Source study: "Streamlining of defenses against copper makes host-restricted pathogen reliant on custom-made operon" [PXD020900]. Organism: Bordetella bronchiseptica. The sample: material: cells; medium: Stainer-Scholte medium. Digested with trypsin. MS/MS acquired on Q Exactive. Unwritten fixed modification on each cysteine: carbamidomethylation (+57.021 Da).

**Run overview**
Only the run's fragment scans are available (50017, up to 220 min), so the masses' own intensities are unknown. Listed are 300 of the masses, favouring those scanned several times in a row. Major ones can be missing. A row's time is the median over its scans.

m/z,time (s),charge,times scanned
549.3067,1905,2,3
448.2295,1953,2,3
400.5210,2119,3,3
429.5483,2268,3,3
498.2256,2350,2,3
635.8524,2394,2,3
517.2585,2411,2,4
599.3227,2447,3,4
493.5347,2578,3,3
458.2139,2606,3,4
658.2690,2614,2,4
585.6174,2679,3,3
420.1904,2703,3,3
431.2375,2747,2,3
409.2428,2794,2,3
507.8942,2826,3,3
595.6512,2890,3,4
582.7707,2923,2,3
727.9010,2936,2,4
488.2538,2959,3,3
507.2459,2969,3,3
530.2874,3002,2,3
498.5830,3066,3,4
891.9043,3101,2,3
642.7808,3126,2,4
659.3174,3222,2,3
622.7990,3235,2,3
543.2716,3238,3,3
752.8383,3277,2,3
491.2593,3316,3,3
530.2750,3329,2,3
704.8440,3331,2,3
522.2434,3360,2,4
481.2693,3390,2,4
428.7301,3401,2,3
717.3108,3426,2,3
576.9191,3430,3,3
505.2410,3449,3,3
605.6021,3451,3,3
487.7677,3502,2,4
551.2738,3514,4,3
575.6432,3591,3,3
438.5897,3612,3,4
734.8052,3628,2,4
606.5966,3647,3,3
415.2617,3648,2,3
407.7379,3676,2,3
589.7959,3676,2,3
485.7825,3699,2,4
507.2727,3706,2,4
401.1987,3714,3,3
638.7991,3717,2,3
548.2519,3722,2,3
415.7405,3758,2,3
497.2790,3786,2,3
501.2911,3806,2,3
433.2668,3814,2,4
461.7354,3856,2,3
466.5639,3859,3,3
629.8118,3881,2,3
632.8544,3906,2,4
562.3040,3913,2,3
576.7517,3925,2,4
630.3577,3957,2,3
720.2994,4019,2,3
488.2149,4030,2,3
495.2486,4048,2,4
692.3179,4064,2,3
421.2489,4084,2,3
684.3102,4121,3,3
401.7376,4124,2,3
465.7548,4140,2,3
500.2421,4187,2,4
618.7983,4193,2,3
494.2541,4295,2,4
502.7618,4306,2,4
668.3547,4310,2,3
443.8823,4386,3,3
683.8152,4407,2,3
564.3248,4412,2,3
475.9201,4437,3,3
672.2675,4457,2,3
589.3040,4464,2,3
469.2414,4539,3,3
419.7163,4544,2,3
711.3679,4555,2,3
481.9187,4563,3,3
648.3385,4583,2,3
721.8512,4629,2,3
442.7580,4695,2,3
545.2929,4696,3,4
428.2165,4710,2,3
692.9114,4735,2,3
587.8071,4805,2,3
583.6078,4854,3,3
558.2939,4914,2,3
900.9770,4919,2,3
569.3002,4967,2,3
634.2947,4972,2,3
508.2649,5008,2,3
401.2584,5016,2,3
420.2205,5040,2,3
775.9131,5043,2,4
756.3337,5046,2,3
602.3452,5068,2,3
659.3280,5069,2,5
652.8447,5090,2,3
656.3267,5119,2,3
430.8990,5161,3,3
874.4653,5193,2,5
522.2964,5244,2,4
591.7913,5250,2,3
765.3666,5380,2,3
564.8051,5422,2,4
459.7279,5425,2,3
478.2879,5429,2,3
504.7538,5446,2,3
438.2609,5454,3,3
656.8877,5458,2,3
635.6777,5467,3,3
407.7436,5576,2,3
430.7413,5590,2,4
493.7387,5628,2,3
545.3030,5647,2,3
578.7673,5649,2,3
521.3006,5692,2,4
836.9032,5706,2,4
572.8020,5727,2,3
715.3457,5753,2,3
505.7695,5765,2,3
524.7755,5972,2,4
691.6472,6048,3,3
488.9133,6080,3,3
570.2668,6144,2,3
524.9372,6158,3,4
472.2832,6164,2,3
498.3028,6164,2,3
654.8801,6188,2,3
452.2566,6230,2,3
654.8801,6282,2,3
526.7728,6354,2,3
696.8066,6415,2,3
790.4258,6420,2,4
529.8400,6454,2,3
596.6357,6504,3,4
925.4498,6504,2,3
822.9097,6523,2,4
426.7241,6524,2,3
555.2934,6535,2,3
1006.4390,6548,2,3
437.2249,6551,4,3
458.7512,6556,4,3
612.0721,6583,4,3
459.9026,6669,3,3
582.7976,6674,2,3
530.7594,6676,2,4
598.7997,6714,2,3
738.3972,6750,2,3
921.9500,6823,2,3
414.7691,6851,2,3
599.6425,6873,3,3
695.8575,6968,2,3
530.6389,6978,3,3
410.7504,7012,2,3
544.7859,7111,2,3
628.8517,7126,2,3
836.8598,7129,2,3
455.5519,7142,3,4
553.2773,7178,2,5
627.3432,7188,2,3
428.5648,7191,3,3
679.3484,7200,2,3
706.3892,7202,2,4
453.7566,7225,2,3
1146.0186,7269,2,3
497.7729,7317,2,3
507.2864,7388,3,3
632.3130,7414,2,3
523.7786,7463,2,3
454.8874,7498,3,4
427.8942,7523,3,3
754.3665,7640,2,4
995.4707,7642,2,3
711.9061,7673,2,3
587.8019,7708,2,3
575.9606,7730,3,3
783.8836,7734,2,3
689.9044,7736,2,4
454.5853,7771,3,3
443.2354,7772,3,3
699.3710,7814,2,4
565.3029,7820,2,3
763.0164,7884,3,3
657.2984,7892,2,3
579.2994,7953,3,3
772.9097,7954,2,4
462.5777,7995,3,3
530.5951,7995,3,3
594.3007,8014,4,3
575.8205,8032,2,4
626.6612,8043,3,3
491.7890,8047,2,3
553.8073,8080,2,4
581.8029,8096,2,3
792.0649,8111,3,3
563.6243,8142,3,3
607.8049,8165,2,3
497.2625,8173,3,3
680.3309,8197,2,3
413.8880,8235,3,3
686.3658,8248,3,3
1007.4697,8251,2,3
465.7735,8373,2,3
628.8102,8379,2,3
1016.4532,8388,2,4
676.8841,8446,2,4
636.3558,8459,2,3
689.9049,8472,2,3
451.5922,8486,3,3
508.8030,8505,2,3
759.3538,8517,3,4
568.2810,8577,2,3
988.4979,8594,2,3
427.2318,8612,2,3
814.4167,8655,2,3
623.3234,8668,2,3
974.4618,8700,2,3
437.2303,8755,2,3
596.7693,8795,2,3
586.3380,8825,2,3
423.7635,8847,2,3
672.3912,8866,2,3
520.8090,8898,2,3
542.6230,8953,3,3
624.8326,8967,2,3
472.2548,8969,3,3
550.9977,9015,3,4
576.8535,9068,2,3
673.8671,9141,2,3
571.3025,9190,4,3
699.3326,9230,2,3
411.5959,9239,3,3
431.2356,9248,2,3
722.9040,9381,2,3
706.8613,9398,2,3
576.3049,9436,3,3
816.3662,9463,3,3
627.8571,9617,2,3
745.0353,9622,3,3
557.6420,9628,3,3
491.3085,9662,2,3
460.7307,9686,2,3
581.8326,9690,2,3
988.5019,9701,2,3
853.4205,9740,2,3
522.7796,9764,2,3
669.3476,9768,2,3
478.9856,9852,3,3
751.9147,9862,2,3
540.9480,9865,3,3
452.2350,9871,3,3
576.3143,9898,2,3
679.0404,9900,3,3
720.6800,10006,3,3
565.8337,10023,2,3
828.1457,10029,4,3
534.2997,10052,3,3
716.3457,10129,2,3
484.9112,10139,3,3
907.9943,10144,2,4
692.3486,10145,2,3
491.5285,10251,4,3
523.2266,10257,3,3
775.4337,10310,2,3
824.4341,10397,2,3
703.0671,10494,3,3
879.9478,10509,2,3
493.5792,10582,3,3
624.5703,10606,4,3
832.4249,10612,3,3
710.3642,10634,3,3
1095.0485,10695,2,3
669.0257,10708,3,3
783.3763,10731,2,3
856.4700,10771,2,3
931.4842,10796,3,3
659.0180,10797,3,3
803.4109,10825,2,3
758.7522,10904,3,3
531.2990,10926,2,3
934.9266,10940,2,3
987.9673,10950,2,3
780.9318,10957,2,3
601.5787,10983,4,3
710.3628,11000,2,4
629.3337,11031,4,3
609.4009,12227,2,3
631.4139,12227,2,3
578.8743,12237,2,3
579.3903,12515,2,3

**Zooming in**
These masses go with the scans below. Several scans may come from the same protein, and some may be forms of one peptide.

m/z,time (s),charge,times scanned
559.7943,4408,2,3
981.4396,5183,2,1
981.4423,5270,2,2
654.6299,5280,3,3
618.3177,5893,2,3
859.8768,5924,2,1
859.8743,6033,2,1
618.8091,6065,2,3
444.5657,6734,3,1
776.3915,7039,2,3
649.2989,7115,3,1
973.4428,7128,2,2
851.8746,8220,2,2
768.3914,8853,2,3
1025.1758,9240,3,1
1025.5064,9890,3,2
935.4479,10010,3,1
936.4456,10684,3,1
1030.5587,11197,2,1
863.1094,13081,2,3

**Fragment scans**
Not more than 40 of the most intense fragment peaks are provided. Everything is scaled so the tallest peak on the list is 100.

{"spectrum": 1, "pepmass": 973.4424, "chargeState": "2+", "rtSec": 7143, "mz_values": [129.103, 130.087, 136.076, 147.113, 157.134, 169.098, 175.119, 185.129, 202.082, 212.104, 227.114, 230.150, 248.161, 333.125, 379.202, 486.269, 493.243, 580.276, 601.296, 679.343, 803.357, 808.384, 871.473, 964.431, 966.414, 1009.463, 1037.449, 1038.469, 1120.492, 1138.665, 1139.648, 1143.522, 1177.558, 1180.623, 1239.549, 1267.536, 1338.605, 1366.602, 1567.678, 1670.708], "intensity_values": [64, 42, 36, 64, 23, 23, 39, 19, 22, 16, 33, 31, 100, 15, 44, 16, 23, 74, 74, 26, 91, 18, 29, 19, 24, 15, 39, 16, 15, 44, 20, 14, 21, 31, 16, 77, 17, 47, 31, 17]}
What each peak is:
m/z 147.113: y1 +K
m/z 248.161: y2 +T
m/z 379.202: y3 +M
m/z 493.243: y4 +N
m/z 580.276: y5 +S
m/z 679.343: y6 +V
m/z 808.384: y7 +E
m/z 1143.522: y10 +YAT
m/z 486.269: b4
m/z 601.296: b5 +D
m/z 803.357: b7 +SD
m/z 966.414: b8 +Y
m/z 1037.449: b9 +A
m/z 1267.536: b11 +TE
m/z 1366.602: b12 +V
m/z 1567.678: b14 +SN
m/z 129.103: y1-H2O
m/z 130.087: y1-NH3
m/z 230.150: y2-H2O
m/z 227.114: b2-NH3
m/z 1120.492: b10-H2O
m/z 1009.463: a9
m/z 1239.549: a11
m/z 964.431: p-H2O^2+
m/z 202.082: int(SN)
m/z 333.125: int(SNM)
m/z 136.076: imm Y
Peptide call: SRIEDSDYATEVSNMTK
Assignment confidence: 0.99
From: Flagellin (flaA, Q06064)

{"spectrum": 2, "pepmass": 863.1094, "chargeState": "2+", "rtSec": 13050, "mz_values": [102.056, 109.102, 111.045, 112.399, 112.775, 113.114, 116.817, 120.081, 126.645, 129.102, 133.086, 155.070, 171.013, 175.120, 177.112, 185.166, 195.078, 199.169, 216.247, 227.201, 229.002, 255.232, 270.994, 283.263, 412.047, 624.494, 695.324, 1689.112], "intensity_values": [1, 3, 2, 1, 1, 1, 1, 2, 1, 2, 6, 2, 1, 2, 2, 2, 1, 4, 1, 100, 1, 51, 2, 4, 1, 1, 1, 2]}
What each peak is: none
Peptide call: unassigned

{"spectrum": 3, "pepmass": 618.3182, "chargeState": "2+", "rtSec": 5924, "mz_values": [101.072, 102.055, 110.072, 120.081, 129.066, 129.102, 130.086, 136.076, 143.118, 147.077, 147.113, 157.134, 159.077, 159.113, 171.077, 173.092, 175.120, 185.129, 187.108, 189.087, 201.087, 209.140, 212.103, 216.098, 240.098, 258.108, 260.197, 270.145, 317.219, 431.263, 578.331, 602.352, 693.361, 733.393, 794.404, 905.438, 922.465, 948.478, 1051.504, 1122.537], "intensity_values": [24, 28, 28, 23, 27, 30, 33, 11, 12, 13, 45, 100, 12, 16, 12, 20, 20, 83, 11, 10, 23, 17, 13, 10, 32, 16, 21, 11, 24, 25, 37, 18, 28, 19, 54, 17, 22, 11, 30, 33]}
What each peak is:
m/z 147.113: y1 +K
m/z 260.197: y2 +I
m/z 317.219: y3 +G
m/z 431.263: y4 +N
m/z 578.331: y5 +F
m/z 693.361: y6 +D
m/z 794.404: y7 +T
m/z 922.465: y8 +Q
m/z 1051.504: y9 +E
m/z 1122.537: y10 +A
m/z 185.129: b2 +IA
m/z 129.102: y1-H2O
m/z 130.086: y1-NH3
m/z 905.438: y8-NH3
m/z 157.134: a2
m/z 173.092: int(AE-CO)
m/z 201.087: int(AE)
m/z 240.098: int(EQ-H2O)
m/z 258.108: int(EQ)
m/z 101.072: imm Q
m/z 102.055: imm E
m/z 120.081: imm F
Peptide call: IAEQTDFNGIK
Assignment confidence: 0.99
From: Flagellin (flaA, Q06064)

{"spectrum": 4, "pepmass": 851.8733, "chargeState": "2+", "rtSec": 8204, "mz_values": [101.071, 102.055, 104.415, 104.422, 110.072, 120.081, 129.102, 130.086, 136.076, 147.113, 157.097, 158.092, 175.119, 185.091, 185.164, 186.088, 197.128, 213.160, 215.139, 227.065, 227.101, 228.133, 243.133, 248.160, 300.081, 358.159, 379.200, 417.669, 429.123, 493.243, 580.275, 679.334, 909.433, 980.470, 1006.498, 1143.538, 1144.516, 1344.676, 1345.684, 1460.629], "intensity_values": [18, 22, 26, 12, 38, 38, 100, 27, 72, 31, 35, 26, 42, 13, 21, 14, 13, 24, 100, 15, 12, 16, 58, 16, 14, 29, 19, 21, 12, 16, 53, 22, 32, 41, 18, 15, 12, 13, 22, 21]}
Relative to scan 1, this peptide measures about 243.14 Da lighter. The peaks in common include that scan's y1, y2, y3, y4, y5 and y10. Moved by the same mass: scan 1's b4 to 243.133 (b2 here), b5 to 358.159 (b3 here).
What each peak is:
m/z 147.113: y1 +K
m/z 248.160: y2 +T
m/z 379.200: y3 +M
m/z 493.243: y4 +N
m/z 580.275: y5 +S
m/z 909.433: y8 +TEV
m/z 980.470: y9 +A
m/z 1143.538: y10 +Y
m/z 1460.629: y13 +DSD
m/z 243.133: b2 +IE
m/z 358.159: b3 +D
m/z 129.102: y1-H2O
m/z 130.086: y1-NH3
m/z 215.139: a2
m/z 102.055: imm E
m/z 136.076: imm Y
Peptide call: IEDSDYATEVSNMTK
Assignment confidence: 0.99
From: Flagellin (flaA, Q06064)

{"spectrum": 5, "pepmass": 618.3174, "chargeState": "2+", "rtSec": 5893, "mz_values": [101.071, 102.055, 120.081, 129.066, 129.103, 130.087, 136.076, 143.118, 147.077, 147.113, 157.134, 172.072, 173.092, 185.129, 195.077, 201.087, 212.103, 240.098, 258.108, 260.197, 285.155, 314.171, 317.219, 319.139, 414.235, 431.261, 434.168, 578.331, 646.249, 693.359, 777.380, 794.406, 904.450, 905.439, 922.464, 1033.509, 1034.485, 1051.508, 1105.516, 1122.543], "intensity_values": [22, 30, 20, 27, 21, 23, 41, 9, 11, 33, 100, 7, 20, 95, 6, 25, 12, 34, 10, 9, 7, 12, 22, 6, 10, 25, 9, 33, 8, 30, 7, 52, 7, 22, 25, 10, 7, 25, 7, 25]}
Same precursor as scan 3. Shared peaks include scan 3's y3, y4, y5, y6, y7, y8, y9 and y10.
What each peak is:
m/z 147.113: y1 +K
m/z 260.197: y2 +I
m/z 317.219: y3 +G
m/z 431.261: y4 +N
m/z 578.331: y5 +F
m/z 693.359: y6 +D
m/z 794.406: y7 +T
m/z 922.464: y8 +Q
m/z 1051.508: y9 +E
m/z 1122.543: y10 +A
m/z 185.129: b2 +IA
m/z 314.171: b3 +E
m/z 129.103: y1-H2O
m/z 130.087: y1-NH3
m/z 414.235: y4-NH3
m/z 777.380: y7-NH3
m/z 904.450: y8-H2O
m/z 905.439: y8-NH3
m/z 1034.485: y9-NH3
m/z 1105.516: y10-NH3
m/z 157.134: a2
m/z 172.072: int(NG)
m/z 173.092: int(AE-CO)
m/z 201.087: int(AE)
m/z 240.098: int(EQ-H2O)
m/z 258.108: int(EQ)
m/z 285.155: int(NGI)
m/z 319.139: int(FNG)
m/z 434.168: int(DFNG)
m/z 101.071: imm Q
m/z 102.055: imm E
m/z 120.081: imm F
Peptide call: IAEQTDFNGIK
Assignment confidence: 0.99
From: Flagellin (flaA, Q06064)

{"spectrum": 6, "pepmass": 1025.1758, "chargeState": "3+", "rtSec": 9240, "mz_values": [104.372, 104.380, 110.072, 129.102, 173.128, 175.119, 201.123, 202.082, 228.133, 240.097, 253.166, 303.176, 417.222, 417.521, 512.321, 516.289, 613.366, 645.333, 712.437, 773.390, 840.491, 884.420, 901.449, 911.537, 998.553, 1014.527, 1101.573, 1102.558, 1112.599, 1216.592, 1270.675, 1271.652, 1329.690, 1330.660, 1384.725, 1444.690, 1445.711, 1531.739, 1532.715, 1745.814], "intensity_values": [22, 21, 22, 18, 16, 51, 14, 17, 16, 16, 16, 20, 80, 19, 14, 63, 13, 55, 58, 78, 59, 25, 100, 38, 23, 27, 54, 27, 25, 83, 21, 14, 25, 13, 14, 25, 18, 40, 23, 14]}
What each peak is:
m/z 175.119: y1 +R
m/z 303.176: y2 +Q
m/z 417.222: y3 +N
m/z 516.289: y4 +V
m/z 645.333: y5 +E
m/z 773.390: y6 +Q
m/z 901.449: y7 +Q
m/z 1014.527: y8 +I
m/z 1101.573: y9 +S
m/z 1216.592: y10 +D
m/z 1329.690: y11 +I
m/z 1444.690: y12 +D
m/z 1531.739: y13 +S
m/z 512.321: b4
m/z 613.366: b5 +T
m/z 712.437: b6 +V
m/z 840.491: b7 +Q
m/z 911.537: b8 +A
m/z 998.553: b9 +S
m/z 1112.599: b10 +N
m/z 1270.675: b12 +GT
m/z 1384.725: b13 +N
m/z 884.420: y7-NH3
m/z 253.166: b2-NH3
m/z 173.128: int(TV-CO)
m/z 201.123: int(TV)
m/z 202.082: int(SN)
m/z 228.133: int(VQ)
Peptide call: IRELTVQASNGTNSASDIDSIQQEVNQR
Assignment confidence: 0.99
From: Flagellin (flaA, Q06064)

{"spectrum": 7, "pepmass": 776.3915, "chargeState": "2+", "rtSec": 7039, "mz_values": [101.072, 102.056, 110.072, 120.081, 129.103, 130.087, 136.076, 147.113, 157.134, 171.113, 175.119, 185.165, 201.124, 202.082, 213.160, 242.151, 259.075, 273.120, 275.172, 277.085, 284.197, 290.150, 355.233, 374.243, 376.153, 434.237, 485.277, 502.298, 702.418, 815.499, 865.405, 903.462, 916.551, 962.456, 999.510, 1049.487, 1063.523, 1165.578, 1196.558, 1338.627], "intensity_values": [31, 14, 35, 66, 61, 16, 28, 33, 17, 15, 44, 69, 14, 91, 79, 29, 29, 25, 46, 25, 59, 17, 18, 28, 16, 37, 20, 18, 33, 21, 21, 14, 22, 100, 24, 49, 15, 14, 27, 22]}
What each peak is:
m/z 147.113: y1 +K
m/z 275.172: y3 +GA
m/z 374.243: y4 +V
m/z 502.298: y5 +Q
m/z 702.418: y7 +SI
m/z 815.499: y8 +L
m/z 916.551: y9 +T
m/z 202.082: b2 +SN
m/z 273.120: b3 +A
m/z 129.103: y1-H2O
m/z 130.087: y1-NH3
m/z 201.124: y2-NH3
m/z 485.277: y5-NH3
m/z 101.072: imm Q
Peptide call: SNATDM[+15.9949]TLSIQVGAK
Assignment confidence: 0.99
From: Flagellin (flaA, Q06064)

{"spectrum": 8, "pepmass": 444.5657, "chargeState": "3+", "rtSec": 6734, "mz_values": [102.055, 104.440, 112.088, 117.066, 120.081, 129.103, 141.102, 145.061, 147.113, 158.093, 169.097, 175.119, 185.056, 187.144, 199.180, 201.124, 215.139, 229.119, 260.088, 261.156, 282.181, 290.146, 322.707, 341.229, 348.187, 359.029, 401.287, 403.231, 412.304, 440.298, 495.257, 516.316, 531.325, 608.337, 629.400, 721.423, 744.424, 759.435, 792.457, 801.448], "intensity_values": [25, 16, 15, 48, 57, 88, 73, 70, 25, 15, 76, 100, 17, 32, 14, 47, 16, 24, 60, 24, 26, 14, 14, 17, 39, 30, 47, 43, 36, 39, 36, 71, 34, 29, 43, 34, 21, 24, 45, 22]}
What each peak is:
m/z 175.119: y1 +R
m/z 290.146: y2 +D
m/z 403.231: y3 +I
m/z 531.325: y4 +K
m/z 322.707: y5^2+ +I
m/z 759.435: y6 +D
m/z 158.093: y1-NH3
m/z 102.055: imm E
m/z 112.088: imm R-NH3
Peptide call: DNETIDIKIDR
Assignment confidence: 0.99
From: Flagellin (flaA, Q06064)
Probable co-eluting peptide: SGDIDLLR, charge 2, m/z 444.74; its peaks: b2 145.061, b3 260.088, y3 401.287, y4 516.316, y5 629.400, y6 744.424, y7 801.448

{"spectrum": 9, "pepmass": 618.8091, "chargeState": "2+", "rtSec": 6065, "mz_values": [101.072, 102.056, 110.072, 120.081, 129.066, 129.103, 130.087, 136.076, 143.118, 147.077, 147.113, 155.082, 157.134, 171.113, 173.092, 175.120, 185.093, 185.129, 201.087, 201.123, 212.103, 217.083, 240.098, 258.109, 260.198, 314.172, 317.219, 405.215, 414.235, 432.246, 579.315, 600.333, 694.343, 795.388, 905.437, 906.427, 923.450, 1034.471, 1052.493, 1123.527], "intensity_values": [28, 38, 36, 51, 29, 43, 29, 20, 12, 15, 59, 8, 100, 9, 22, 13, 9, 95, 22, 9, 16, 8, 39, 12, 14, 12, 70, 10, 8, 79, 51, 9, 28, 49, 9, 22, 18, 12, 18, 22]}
Relative to scan 3, the neutral mass is about 0.98 Da heavier. The peaks in common include that scan's b2, y1, y2 and y3. Shifted by that mass: that scan's y4 to 432.246, y5 to 579.315, y6 to 694.343, y7 to 795.388, y8 to 923.450.
What each peak is:
m/z 147.113: y1 +K
m/z 260.198: y2 +I
m/z 317.219: y3 +G
m/z 432.246: y4 +N[+0.9840]
m/z 579.315: y5 +F
m/z 694.343: y6 +D
m/z 795.388: y7 +T
m/z 923.450: y8 +Q
m/z 1052.493: y9 +E
m/z 1123.527: y10 +A
m/z 185.129: b2 +IA
m/z 314.172: b3 +E
m/z 129.103: y1-H2O
m/z 130.087: y1-NH3
m/z 414.235: y4-H2O
m/z 905.437: y8-H2O
m/z 906.427: y8-NH3
m/z 157.134: a2
m/z 143.118: int(GI-CO)
m/z 171.113: int(GI)
m/z 173.092: int(AE-CO)
m/z 201.087: int(AE)
m/z 217.083: int(TD)
m/z 240.098: int(EQ-H2O)
m/z 258.109: int(EQ)
m/z 101.072: imm Q
m/z 102.056: imm E
m/z 120.081: imm F
Peptide call: IAEQTDFN[+0.9840]GIK
Assignment confidence: 0.99
From: Flagellin (flaA, Q06064)

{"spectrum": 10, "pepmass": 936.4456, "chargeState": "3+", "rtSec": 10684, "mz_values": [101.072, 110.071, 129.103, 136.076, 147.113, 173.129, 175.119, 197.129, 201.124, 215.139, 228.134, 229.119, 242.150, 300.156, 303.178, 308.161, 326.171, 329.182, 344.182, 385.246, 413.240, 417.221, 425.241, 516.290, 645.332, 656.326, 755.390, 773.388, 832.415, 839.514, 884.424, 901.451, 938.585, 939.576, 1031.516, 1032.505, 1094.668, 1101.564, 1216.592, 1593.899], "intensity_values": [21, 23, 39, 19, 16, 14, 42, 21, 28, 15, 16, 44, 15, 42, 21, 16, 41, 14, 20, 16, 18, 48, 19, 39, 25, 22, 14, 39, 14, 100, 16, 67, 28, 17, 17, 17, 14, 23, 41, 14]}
What each peak is:
m/z 175.119: y1 +R
m/z 303.178: y2 +Q
m/z 417.221: y3 +N
m/z 516.290: y4 +V
m/z 645.332: y5 +E
m/z 773.388: y6 +Q
m/z 901.451: y7 +Q
m/z 1101.564: y9 +SI
m/z 1216.592: y10 +D
m/z 344.182: b3 +ELT
m/z 884.424: y7-NH3
m/z 326.171: b3-H2O
m/z 425.241: b4-H2O
m/z 215.139: a2
m/z 173.129: int(TV-CO)
m/z 201.124: int(TV)
m/z 228.134: int(VQ)
m/z 229.119: int(DI)
m/z 242.150: int(IQ)
m/z 329.182: int(TVQ)
m/z 101.072: imm Q
Peptide call: ELTVQASN[+0.9840]GTNSASDIDSIQQEVNQR isolated at M+2
Assignment confidence: 0.70
Alternatives: ELTVQASNGTN[+0.9840]SASDIDSIQQEVNQR isolated at M+2 (confidence 0.15)
From: Flagellin (flaA, Q06064), if the peptide is right

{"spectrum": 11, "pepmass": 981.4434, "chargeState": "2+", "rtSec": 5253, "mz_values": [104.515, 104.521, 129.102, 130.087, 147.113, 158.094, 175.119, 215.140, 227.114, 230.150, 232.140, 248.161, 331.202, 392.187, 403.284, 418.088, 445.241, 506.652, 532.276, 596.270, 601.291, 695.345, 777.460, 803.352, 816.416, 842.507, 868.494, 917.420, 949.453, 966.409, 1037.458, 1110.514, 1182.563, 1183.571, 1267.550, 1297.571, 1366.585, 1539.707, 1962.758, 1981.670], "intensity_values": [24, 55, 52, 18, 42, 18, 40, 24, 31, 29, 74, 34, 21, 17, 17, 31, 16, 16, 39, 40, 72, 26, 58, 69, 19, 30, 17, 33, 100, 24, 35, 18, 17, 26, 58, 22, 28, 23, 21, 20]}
Compared with scan 1, the neutral mass is about 16.00 Da heavier. Shared peaks include scan 1's b5, b7, b8, b9, b11, y1 and y2. Moved by the same mass: that scan's y5 to 596.270, y6 to 695.345.
What each peak is:
m/z 147.113: y1 +K
m/z 248.161: y2 +T
m/z 596.270: y5 +SNM[+15.9949]
m/z 695.345: y6 +V
m/z 601.291: b5
m/z 803.352: b7 +SD
m/z 966.409: b8 +Y
m/z 1037.458: b9 +A
m/z 1267.550: b11 +TE
m/z 129.102: y1-H2O
m/z 130.087: y1-NH3
m/z 230.150: y2-H2O
m/z 445.241: y4-CH4SO
m/z 532.276: y5-CH4SO
m/z 227.114: b2-NH3
Peptide call: SRIEDSDYATEVSNM[+15.9949]TK
Assignment confidence: 0.99
From: Flagellin (flaA, Q06064)

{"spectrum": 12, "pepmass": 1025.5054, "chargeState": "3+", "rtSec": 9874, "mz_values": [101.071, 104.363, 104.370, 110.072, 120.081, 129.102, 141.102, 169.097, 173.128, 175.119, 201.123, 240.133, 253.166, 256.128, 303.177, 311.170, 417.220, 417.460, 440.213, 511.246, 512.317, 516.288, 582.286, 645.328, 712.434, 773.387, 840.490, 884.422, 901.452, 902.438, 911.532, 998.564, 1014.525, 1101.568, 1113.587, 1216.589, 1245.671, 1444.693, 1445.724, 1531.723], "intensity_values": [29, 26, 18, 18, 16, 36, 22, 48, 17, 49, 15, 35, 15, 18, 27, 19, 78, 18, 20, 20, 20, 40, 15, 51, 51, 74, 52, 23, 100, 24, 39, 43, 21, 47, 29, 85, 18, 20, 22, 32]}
Relative to scan 6, the neutral mass is about 0.99 Da heavier. Shared peaks include scan 6's y5, y6, y7, y8, y9, y10, y12 and y13. Moved by the same mass: that scan's b10 to 1113.587.
What each peak is:
m/z 175.119: y1 +R
m/z 303.177: y2 +Q
m/z 417.220: y3 +N
m/z 516.288: y4 +V
m/z 645.328: y5 +E
m/z 773.387: y6 +Q
m/z 901.452: y7 +Q
m/z 1014.525: y8 +I
m/z 1101.568: y9 +S
m/z 1216.589: y10 +D
m/z 1444.693: y12 +DI
m/z 1531.723: y13 +S
m/z 512.317: b4
m/z 712.434: b6 +TV
m/z 840.490: b7 +Q
m/z 911.532: b8 +A
m/z 998.564: b9 +S
m/z 1113.587: b10 +N[+0.9840]
m/z 884.422: y7-NH3
m/z 253.166: b2-NH3
m/z 173.128: int(TV-CO)
m/z 201.123: int(TV)
m/z 101.071: imm Q
Peptide call: IRELTVQASN[+0.9840]GTNSASDIDSIQQEVNQR
Assignment confidence: 0.85
From: Flagellin (flaA, Q06064)

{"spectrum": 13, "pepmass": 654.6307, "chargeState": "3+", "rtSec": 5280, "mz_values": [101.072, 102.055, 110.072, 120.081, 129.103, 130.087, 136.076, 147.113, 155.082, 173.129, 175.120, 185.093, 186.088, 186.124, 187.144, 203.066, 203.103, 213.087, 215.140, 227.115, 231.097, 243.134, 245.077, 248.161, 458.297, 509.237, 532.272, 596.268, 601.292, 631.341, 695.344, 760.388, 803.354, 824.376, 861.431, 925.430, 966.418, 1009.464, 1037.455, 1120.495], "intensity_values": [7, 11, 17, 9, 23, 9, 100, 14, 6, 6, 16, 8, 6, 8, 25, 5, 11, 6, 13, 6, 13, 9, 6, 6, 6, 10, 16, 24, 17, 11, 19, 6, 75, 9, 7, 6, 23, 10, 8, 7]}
Same neutral mass as scan 11, in a different charge state and at about the same time. The peaks in common include that scan's b5, b7, b8, b9, y1, y2, y5 and y6.
What each peak is:
m/z 147.113: y1 +K
m/z 248.161: y2 +T
m/z 509.237: y4 +NM[+15.9949]
m/z 596.268: y5 +S
m/z 695.344: y6 +V
m/z 824.376: y7 +E
m/z 925.430: y8 +T
m/z 601.292: b5
m/z 803.354: b7 +SD
m/z 966.418: b8 +Y
m/z 1037.455: b9 +A
m/z 129.103: y1-H2O
m/z 130.087: y1-NH3
m/z 532.272: y5-CH4SO
m/z 631.341: y6-CH4SO
m/z 760.388: y7-CH4SO
m/z 861.431: y8-CH4SO
m/z 227.115: b2-NH3
m/z 1120.495: b10-H2O
m/z 1009.464: a9
m/z 203.066: int(DS)
m/z 203.103: int(TE-CO)
m/z 213.087: int(TE-H2O)
m/z 215.140: int(IE-CO)
m/z 231.097: int(TE)
m/z 243.134: int(IE)
m/z 245.077: int(ED)
m/z 102.055: imm E
m/z 136.076: imm Y
Peptide call: SRIEDSDYATEVSNM[+15.9949]TK
Assignment confidence: 0.99
From: Flagellin (flaA, Q06064)

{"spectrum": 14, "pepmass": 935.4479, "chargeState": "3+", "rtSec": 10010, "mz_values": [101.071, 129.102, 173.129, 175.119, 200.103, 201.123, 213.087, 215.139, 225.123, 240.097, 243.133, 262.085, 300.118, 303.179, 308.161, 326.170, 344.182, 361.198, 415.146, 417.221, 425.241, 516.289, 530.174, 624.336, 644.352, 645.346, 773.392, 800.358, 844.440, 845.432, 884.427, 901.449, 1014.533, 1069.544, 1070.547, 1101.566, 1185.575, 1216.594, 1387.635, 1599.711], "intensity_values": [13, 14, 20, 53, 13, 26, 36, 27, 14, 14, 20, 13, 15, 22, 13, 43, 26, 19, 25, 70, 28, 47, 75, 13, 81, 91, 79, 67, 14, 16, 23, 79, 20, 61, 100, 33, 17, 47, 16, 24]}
Against scan 6, this peptide measures about 269.18 Da lighter. Recurring here: scan 6's y2, y3, y4, y6, y7, y8, y9 and y10. Moved by the same mass: scan 6's b4 to 243.133 (b2 here), b5 to 344.182 (b3 here).
What each peak is:
m/z 175.119: y1 +R
m/z 303.179: y2 +Q
m/z 417.221: y3 +N
m/z 516.289: y4 +V
m/z 773.392: y6 +QE
m/z 901.449: y7 +Q
m/z 1014.533: y8 +I
m/z 1101.566: y9 +S
m/z 1216.594: y10 +D
m/z 243.133: b2 +EL
m/z 344.182: b3 +T
m/z 884.427: y7-NH3
m/z 225.123: b2-H2O
m/z 326.170: b3-H2O
m/z 425.241: b4-H2O
m/z 624.336: b6-H2O
m/z 215.139: a2
m/z 173.129: int(TV-CO)
m/z 200.103: int(QA)
m/z 201.123: int(TV)
m/z 101.071: imm Q
Peptide call: ELTVQASNGTNSASDIDSIQQEVNQR
Assignment confidence: 0.90
From: Flagellin (flaA, Q06064)

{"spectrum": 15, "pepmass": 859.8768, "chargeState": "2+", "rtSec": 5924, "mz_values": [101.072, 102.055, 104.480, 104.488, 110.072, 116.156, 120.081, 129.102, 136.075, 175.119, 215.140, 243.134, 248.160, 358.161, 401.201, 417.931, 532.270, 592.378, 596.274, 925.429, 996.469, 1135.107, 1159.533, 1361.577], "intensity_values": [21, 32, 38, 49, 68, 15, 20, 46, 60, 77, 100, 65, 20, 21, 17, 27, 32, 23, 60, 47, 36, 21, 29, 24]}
Relative to scan 4, the neutral mass is about 16.01 Da heavier. Shared peaks include scan 4's b2, b3 and y2. Moved by the same mass: that scan's y5 to 596.274, y8 to 925.429, y9 to 996.469, y10 to 1159.533.
What each peak is:
m/z 248.160: y2 +TK
m/z 596.274: y5 +SNM[+15.9949]
m/z 925.429: y8 +TEV
m/z 996.469: y9 +A
m/z 1159.533: y10 +Y
m/z 1361.577: y12 +SD
m/z 243.134: b2 +IE
m/z 358.161: b3 +D
m/z 129.102: y1-H2O
m/z 532.270: y5-CH4SO
m/z 215.140: a2
m/z 401.201: int(ATEV)
m/z 102.055: imm E
m/z 136.075: imm Y
Peptide call: IEDSDYATEVSNM[+15.9949]TK
Assignment confidence: 0.99
From: Flagellin (flaA, Q06064)

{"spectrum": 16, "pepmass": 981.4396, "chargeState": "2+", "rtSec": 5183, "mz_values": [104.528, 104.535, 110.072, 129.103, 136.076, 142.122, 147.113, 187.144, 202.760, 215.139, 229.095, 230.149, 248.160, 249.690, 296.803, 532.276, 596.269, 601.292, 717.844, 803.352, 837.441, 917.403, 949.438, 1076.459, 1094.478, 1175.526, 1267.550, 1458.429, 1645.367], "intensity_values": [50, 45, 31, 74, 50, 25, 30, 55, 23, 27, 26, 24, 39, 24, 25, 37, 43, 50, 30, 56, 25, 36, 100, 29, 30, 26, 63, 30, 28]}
The same neutral mass as scan 13, at another charge, but 2 min earlier. Recurring here: scan 13's b5, b7, y1, y2 and y5.
What each peak is:
m/z 147.113: y1 +K
m/z 248.160: y2 +T
m/z 596.269: y5 +SNM[+15.9949]
m/z 601.292: b5
m/z 803.352: b7 +SD
m/z 1267.550: b11
m/z 129.103: y1-H2O
m/z 230.149: y2-H2O
m/z 532.276: y5-CH4SO
m/z 949.438: p-CH4SO^2+
m/z 136.076: imm Y
Peptide call: SRIEDSDYATEVSNM[+15.9949]TK
Assignment confidence: 0.90
From: Flagellin (flaA, Q06064)

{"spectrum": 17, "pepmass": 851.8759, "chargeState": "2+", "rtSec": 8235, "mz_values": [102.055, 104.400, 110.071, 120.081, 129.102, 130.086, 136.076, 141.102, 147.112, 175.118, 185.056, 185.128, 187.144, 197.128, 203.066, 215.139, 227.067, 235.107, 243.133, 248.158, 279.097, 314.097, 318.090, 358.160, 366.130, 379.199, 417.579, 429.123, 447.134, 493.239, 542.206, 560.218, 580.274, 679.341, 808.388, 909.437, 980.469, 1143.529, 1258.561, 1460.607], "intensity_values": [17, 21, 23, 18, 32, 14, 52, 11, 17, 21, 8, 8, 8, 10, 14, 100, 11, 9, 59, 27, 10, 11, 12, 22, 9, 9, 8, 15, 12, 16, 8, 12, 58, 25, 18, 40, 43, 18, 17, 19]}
Same precursor as scan 4. Shared peaks include scan 4's y2, y3, y4, y5, y8, y9, y10 and y13.
What each peak is:
m/z 147.112: y1 +K
m/z 248.158: y2 +T
m/z 379.199: y3 +M
m/z 493.239: y4 +N
m/z 580.274: y5 +S
m/z 679.341: y6 +V
m/z 808.388: y7 +E
m/z 909.437: y8 +T
m/z 980.469: y9 +A
m/z 1143.529: y10 +Y
m/z 1258.561: y11 +D
m/z 1460.607: y13 +DS
m/z 243.133: b2 +IE
m/z 358.160: b3 +D
m/z 560.218: b5 +SD
m/z 129.102: y1-H2O
m/z 130.086: y1-NH3
m/z 542.206: b5-H2O
m/z 215.139: a2
m/z 185.056: int(DS-H2O)
m/z 203.066: int(DS)
m/z 235.107: int(YA)
m/z 279.097: int(DY)
m/z 318.090: int(DSD)
m/z 366.130: int(SDY)
m/z 447.134: int(EDSD)
m/z 102.055: imm E
m/z 136.076: imm Y
Peptide call: IEDSDYATEVSNMTK
Assignment confidence: 0.99
From: Flagellin (flaA, Q06064)

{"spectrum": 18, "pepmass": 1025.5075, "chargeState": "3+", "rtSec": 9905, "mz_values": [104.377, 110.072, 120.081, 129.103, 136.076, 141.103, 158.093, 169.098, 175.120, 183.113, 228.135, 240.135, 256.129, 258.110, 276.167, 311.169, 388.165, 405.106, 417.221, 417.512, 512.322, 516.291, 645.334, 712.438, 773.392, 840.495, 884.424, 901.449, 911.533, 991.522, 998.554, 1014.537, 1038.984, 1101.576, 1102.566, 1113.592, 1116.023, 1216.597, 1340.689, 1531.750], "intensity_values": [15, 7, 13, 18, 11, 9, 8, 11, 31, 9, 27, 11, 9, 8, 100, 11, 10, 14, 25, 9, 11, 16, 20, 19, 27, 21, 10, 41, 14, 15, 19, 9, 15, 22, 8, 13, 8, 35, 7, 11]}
Same precursor as scan 12. Shared peaks include scan 12's y4, y5, y6, y7, y8, y9, y10 and y13.
What each peak is:
m/z 175.120: y1 +R
m/z 417.221: y3 +NQ
m/z 516.291: y4 +V
m/z 645.334: y5 +E
m/z 773.392: y6 +Q
m/z 901.449: y7 +Q
m/z 1014.537: y8 +I
m/z 1101.576: y9 +S
m/z 1216.597: y10 +D
m/z 1531.750: y13 +SDI
m/z 1038.984: y19^2+
m/z 512.322: b4
m/z 712.438: b6 +TV
m/z 840.495: b7 +Q
m/z 911.533: b8 +A
m/z 1113.592: b10 +SN[+0.9840]
m/z 158.093: y1-NH3
m/z 884.424: y7-NH3
m/z 228.135: int(VQ)
m/z 258.110: int(QE)
Peptide call: IRELTVQASN[+0.9840]GTNSASDIDSIQQEVNQR
Assignment confidence: 0.90
From: Flagellin (flaA, Q06064)

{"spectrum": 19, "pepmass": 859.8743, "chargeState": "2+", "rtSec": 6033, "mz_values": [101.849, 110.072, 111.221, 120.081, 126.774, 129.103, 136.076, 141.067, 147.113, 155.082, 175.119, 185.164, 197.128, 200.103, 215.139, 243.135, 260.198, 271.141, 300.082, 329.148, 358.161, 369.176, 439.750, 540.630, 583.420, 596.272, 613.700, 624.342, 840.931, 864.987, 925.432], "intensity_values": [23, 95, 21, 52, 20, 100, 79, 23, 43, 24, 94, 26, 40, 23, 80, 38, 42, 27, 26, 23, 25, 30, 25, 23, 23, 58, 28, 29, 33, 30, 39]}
The same precursor as scan 15, but 2 min later. Recurring here: scan 15's b2, b3, y5 and y8.
What each peak is:
m/z 147.113: y1 +K
m/z 596.272: y5
m/z 925.432: y8 +TEV
m/z 243.135: b2 +IE
m/z 358.161: b3 +D
m/z 129.103: y1-H2O
m/z 215.139: a2
m/z 136.076: imm Y
Peptide call: IEDSDYATEVSNM[+15.9949]TK
Assignment confidence: 0.90
From: Flagellin (flaA, Q06064)

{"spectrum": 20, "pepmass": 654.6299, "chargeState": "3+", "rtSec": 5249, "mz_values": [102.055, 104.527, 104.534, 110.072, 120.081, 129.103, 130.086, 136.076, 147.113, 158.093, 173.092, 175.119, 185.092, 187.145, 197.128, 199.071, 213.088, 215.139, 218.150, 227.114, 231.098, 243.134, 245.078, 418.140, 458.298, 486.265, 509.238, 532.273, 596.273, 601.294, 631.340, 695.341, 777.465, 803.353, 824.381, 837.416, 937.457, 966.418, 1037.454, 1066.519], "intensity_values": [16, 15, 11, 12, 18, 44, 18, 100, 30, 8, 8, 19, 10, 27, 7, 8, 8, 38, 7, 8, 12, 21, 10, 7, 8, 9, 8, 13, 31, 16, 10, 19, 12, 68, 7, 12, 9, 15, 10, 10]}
Same precursor as scan 13. Recurring here: that scan's b7, b8, b9, y1, y4, y5, y6 and y7.
What each peak is:
m/z 147.113: y1 +K
m/z 509.238: y4 +NM[+15.9949]T
m/z 596.273: y5 +S
m/z 695.341: y6 +V
m/z 824.381: y7 +E
m/z 486.265: b4
m/z 601.294: b5 +D
m/z 803.353: b7 +SD
m/z 966.418: b8 +Y
m/z 1037.454: b9 +A
m/z 129.103: y1-H2O
m/z 130.086: y1-NH3
m/z 532.273: y5-CH4SO
m/z 631.340: y6-CH4SO
m/z 227.114: b2-NH3
m/z 173.092: int(AT)
m/z 213.088: int(TE-H2O)
m/z 215.139: int(IE-CO)
m/z 231.098: int(TE)
m/z 243.134: int(IE)
m/z 245.078: int(ED)
m/z 102.055: imm E
m/z 136.076: imm Y
Peptide call: SRIEDSDYATEVSNM[+15.9949]TK
Assignment confidence: 0.99
From: Flagellin (flaA, Q06064)

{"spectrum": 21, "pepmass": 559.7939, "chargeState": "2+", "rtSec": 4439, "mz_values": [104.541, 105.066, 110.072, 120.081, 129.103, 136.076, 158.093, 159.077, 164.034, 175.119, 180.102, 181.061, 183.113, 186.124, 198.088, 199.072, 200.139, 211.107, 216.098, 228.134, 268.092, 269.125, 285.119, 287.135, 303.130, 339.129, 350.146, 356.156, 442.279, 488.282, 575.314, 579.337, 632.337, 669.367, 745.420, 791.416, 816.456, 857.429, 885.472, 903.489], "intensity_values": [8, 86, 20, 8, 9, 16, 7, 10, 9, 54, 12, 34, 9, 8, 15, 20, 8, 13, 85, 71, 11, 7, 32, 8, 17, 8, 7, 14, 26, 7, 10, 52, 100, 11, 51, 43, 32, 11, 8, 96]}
What each peak is:
m/z 175.119: y1 +R
m/z 488.282: y4 +AIE
m/z 575.314: y5 +S
m/z 632.337: y6 +G
m/z 745.420: y7 +L
m/z 816.456: y8 +A
m/z 903.489: y9 +S
m/z 216.098: b2 +SQ
m/z 303.130: b3 +S
m/z 158.093: y1-NH3
m/z 287.135: y2-NH3
m/z 885.472: y9-H2O
m/z 198.088: b2-H2O
m/z 199.072: b2-NH3
m/z 285.119: b3-H2O
m/z 356.156: b4-H2O
m/z 159.077: int(SA)
Peptide call: SQSALGSAIER
Assignment confidence: 0.99
From: Flagellin (flaA, Q06064)

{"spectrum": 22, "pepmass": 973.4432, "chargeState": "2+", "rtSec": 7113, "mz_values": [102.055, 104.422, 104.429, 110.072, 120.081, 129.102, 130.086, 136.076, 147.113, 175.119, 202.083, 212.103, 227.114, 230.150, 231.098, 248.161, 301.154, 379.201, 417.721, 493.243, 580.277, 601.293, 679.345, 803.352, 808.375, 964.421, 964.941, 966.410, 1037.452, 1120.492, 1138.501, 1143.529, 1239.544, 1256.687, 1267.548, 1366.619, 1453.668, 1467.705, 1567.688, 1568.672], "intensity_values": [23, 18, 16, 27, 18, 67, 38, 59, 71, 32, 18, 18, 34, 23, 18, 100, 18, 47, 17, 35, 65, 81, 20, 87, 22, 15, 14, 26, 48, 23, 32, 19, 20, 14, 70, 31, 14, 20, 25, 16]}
Same precursor as scan 1. The peaks in common include scan 1's b14, y1, y2, y3, y4, y5, y6 and y10.
What each peak is:
m/z 147.113: y1 +K
m/z 248.161: y2 +T
m/z 379.201: y3 +M
m/z 493.243: y4 +N
m/z 580.277: y5 +S
m/z 679.345: y6 +V
m/z 1143.529: y10
m/z 601.293: b5
m/z 803.352: b7 +SD
m/z 966.410: b8 +Y
m/z 1037.452: b9 +A
m/z 1138.501: b10 +T
m/z 1267.548: b11 +E
m/z 1366.619: b12 +V
m/z 1567.688: b14 +SN
m/z 129.102: y1-H2O
m/z 130.086: y1-NH3
m/z 230.150: y2-H2O
m/z 227.114: b2-NH3
m/z 1120.492: b10-H2O
m/z 1239.544: a11
m/z 964.941: p-NH3^2+
m/z 202.083: int(SN)
m/z 231.098: int(TE)
m/z 102.055: imm E
m/z 136.076: imm Y
Peptide call: SRIEDSDYATEVSNMTK
Assignment confidence: 0.99
From: Flagellin (flaA, Q06064)

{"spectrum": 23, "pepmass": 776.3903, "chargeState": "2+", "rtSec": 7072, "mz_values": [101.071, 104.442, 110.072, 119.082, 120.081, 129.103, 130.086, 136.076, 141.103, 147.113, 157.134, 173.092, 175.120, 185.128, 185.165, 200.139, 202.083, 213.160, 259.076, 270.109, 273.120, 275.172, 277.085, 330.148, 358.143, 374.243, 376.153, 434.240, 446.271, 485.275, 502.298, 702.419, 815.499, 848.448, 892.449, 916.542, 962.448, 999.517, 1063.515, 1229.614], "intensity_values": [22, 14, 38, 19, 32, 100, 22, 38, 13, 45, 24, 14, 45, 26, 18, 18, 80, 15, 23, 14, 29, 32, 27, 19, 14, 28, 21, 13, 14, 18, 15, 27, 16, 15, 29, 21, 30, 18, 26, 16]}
Same precursor as scan 7. The peaks in common include that scan's b3, y1, y3, y4, y5, y7, y8 and y9.
What each peak is:
m/z 147.113: y1 +K
m/z 275.172: y3 +GA
m/z 374.243: y4 +V
m/z 502.298: y5 +Q
m/z 702.419: y7 +SI
m/z 815.499: y8 +L
m/z 916.542: y9 +T
m/z 202.083: b2 +SN
m/z 273.120: b3 +A
m/z 129.103: y1-H2O
m/z 130.086: y1-NH3
m/z 200.139: y2-H2O
m/z 485.275: y5-NH3
m/z 101.071: imm Q
Peptide call: SNATDM[+15.9949]TLSIQVGAK
Assignment confidence: 0.99
From: Flagellin (flaA, Q06064)

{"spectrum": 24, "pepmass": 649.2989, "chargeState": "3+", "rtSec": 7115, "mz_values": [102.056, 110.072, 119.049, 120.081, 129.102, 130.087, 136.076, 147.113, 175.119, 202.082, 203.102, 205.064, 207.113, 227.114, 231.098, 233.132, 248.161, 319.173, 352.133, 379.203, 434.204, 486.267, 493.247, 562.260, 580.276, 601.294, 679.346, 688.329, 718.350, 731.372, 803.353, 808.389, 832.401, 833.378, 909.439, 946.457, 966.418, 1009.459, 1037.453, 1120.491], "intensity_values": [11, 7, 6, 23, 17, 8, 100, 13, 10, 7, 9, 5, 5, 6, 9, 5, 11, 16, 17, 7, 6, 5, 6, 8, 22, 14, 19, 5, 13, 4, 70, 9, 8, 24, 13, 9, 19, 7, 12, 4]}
The same neutral mass as scan 22, at another charge and at about the same time. Shared peaks include scan 22's b8, b9, y1, y2, y3, y4, y5 and y6.
What each peak is:
m/z 147.113: y1 +K
m/z 248.161: y2 +T
m/z 379.203: y3 +M
m/z 493.247: y4 +N
m/z 580.276: y5 +S
m/z 679.346: y6 +V
m/z 808.389: y7 +E
m/z 909.439: y8 +T
m/z 486.267: b4
m/z 601.294: b5 +D
m/z 688.329: b6 +S
m/z 803.353: b7 +D
m/z 966.418: b8 +Y
m/z 1037.453: b9 +A
m/z 129.102: y1-H2O
m/z 130.087: y1-NH3
m/z 562.260: y5-H2O
m/z 227.114: b2-NH3
m/z 1120.491: b10-H2O
m/z 1009.459: a9
m/z 202.082: int(SN)
m/z 203.102: int(TE-CO)
m/z 231.098: int(TE)
m/z 102.056: imm E
m/z 136.076: imm Y
Peptide call: SRIEDSDYATEVSNMTK
Assignment confidence: 0.99
From: Flagellin (flaA, Q06064)

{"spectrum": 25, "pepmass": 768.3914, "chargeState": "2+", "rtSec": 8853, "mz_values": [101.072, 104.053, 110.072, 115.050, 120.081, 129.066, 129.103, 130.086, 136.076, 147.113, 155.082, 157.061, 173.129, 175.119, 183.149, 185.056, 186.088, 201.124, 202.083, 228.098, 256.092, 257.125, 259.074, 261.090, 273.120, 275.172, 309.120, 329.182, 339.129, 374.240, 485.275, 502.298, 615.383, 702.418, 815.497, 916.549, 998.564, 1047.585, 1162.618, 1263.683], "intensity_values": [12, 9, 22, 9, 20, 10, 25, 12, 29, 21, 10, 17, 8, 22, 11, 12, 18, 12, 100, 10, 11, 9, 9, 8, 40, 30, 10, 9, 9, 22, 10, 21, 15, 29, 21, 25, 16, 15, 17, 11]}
Relative to scan 23, the neutral mass is about 16.00 Da lighter. The peaks in common include scan 23's b3, y1, y3, y4, y5, y7, y8 and y9.
What each peak is:
m/z 147.113: y1 +K
m/z 275.172: y3 +GA
m/z 374.240: y4 +V
m/z 502.298: y5 +Q
m/z 615.383: y6 +I
m/z 702.418: y7 +S
m/z 815.497: y8 +L
m/z 916.549: y9 +T
m/z 1047.585: y10 +M
m/z 1162.618: y11 +D
m/z 202.083: b2 +SN
m/z 273.120: b3 +A
m/z 129.103: y1-H2O
m/z 130.086: y1-NH3
m/z 201.124: y2-NH3
m/z 485.275: y5-NH3
m/z 185.056: b2-NH3
m/z 256.092: b3-NH3
m/z 129.066: int(GA)
m/z 186.088: int(NA)
m/z 329.182: int(SIQ)
m/z 101.072: imm Q
m/z 104.053: imm M
Peptide call: SNATDMTLSIQVGAK
Assignment confidence: 0.99
From: Flagellin (flaA, Q06064)

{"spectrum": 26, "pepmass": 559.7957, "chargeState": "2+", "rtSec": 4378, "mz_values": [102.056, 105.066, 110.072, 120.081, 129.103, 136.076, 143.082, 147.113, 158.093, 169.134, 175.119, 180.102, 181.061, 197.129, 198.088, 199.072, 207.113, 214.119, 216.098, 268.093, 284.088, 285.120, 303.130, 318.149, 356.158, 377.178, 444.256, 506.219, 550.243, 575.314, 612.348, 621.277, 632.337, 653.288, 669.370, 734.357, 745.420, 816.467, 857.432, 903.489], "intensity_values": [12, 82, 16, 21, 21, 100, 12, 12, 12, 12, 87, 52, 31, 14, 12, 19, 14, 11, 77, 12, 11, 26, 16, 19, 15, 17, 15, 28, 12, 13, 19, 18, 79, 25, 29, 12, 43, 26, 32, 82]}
The same precursor as scan 21. Recurring here: scan 21's b2, b3, y1, y5, y6, y7 and y9.
What each peak is:
m/z 175.119: y1 +R
m/z 575.314: y5
m/z 632.337: y6 +G
m/z 745.420: y7 +L
m/z 903.489: y9 +SA
m/z 216.098: b2 +SQ
m/z 303.130: b3 +S
m/z 158.093: y1-NH3
m/z 198.088: b2-H2O
m/z 199.072: b2-NH3
m/z 285.120: b3-H2O
m/z 356.158: b4-H2O
m/z 102.056: imm E
Peptide call: SQSALGSAIER
Assignment confidence: 0.99
From: Flagellin (flaA, Q06064)
Probable co-eluting peptide: IM[+15.9949]GMGPAPATR, charge 2, m/z 559.28; its peaks: b3 318.149, y4 444.256, y6 612.348, y7 669.370, y9 857.432

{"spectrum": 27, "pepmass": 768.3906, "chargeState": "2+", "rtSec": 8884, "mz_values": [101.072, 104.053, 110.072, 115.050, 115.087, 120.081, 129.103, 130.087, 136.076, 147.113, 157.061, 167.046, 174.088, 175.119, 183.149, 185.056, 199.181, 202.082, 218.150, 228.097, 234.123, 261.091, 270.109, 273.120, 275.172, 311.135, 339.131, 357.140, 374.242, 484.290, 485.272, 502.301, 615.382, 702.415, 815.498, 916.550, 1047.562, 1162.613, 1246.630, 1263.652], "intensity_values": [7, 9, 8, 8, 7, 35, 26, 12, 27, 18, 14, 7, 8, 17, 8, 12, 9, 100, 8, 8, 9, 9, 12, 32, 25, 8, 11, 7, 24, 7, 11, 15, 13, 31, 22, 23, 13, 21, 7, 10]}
The same precursor as scan 25. The peaks in common include scan 25's y3, y4, y5, y6, y7, y8, y9 and y11.
What each peak is:
m/z 147.113: y1 +K
m/z 218.150: y2 +A
m/z 275.172: y3 +G
m/z 374.242: y4 +V
m/z 502.301: y5 +Q
m/z 615.382: y6 +I
m/z 702.415: y7 +S
m/z 815.498: y8 +L
m/z 916.550: y9 +T
m/z 1162.613: y11 +DM
m/z 1263.652: y12 +T
m/z 202.082: b2 +SN
m/z 273.120: b3 +A
m/z 129.103: y1-H2O
m/z 130.087: y1-NH3
m/z 485.272: y5-NH3
m/z 1246.630: y12-NH3
m/z 185.056: b2-NH3
m/z 357.140: b4-NH3
m/z 174.088: a2
m/z 101.072: imm Q
m/z 104.053: imm M
Peptide call: SNATDMTLSIQVGAK
Assignment confidence: 0.99
From: Flagellin (flaA, Q06064)

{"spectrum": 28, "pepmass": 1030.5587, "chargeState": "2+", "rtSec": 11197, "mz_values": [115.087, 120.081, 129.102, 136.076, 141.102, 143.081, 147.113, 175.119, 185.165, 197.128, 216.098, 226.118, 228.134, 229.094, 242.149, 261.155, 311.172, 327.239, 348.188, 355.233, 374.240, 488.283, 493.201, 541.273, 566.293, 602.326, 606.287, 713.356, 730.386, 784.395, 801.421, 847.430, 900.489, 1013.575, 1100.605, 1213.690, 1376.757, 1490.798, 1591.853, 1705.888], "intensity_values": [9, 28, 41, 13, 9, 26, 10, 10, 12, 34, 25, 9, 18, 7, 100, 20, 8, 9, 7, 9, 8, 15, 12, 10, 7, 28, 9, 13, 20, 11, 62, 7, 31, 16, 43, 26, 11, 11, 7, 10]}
What each peak is:
m/z 147.113: y1 +K
m/z 261.155: y2 +N
m/z 374.240: y3 +L
m/z 488.283: y4 +N
m/z 602.326: y5 +N
m/z 730.386: y6 +Q
m/z 801.421: y7 +A
m/z 900.489: y8 +V
m/z 1013.575: y9 +L
m/z 1100.605: y10 +S
m/z 1213.690: y11 +L
m/z 1376.757: y12 +Y
m/z 1490.798: y13 +N
m/z 1591.853: y14 +T
m/z 1705.888: y15 +N
m/z 143.081: b2 +AA
m/z 242.149: b3 +V
m/z 355.233: b4 +I
m/z 847.430: b8
m/z 129.102: y1-H2O
m/z 713.356: y6-NH3
m/z 784.395: y7-NH3
m/z 115.087: a2
m/z 327.239: a4
m/z 216.098: int(NT)
m/z 228.134: int(IN)
m/z 229.094: int(NN)
m/z 493.201: int(NTNY)
m/z 136.076: imm Y
Peptide call: AAVINTNYLSLVAQNNLNK
Assignment confidence: 0.99
From: Flagellin (flaA, Q06064)

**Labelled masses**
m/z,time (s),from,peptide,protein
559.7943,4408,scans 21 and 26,SQSALGSAIER,flaA
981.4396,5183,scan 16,SRIEDSDYATEVSNM[+15.9949]TK,flaA
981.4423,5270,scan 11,SRIEDSDYATEVSNM[+15.9949]TK,flaA
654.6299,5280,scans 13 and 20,SRIEDSDYATEVSNM[+15.9949]TK,flaA
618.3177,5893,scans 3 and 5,IAEQTDFNGIK,flaA
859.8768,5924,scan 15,IEDSDYATEVSNM[+15.9949]TK,flaA
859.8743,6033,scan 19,IEDSDYATEVSNM[+15.9949]TK,flaA
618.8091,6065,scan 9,IAEQTDFN[+0.9840]GIK,flaA
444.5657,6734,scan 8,DNETIDIKIDR,flaA
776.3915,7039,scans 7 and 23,SNATDM[+15.9949]TLSIQVGAK,flaA
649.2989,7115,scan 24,SRIEDSDYATEVSNMTK,flaA
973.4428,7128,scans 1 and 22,SRIEDSDYATEVSNMTK,flaA
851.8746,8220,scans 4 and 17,IEDSDYATEVSNMTK,flaA
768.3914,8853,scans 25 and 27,SNATDMTLSIQVGAK,flaA
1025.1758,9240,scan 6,IRELTVQASNGTNSASDIDSIQQEVNQR,flaA
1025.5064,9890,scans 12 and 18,IRELTVQASN[+0.9840]GTNSASDIDSIQQEVNQR,flaA
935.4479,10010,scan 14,ELTVQASNGTNSASDIDSIQQEVNQR,flaA
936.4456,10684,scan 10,ELTVQASN[+0.9840]GTNSASDIDSIQQEVNQR isolated at M+2 (uncertain),"flaA, if the peptide is right"
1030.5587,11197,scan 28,AAVINTNYLSLVAQNNLNK,flaA
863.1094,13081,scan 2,unknown,-

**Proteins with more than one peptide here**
- Scans 1, 3, 4, 5, 6, 7, 8, 9, 11, 12, 13, 14, 15, 16, 17, 18, 19, 20, 21, 22, 23, 24, 25, 26, 27 and 28: 9 peptides of Flagellin (flaA, Q06064). These scans cover residues 2-31, 92-119, 126-136, 140-165 and 348-364 of its 391 residues. Scan 10 may belong here too.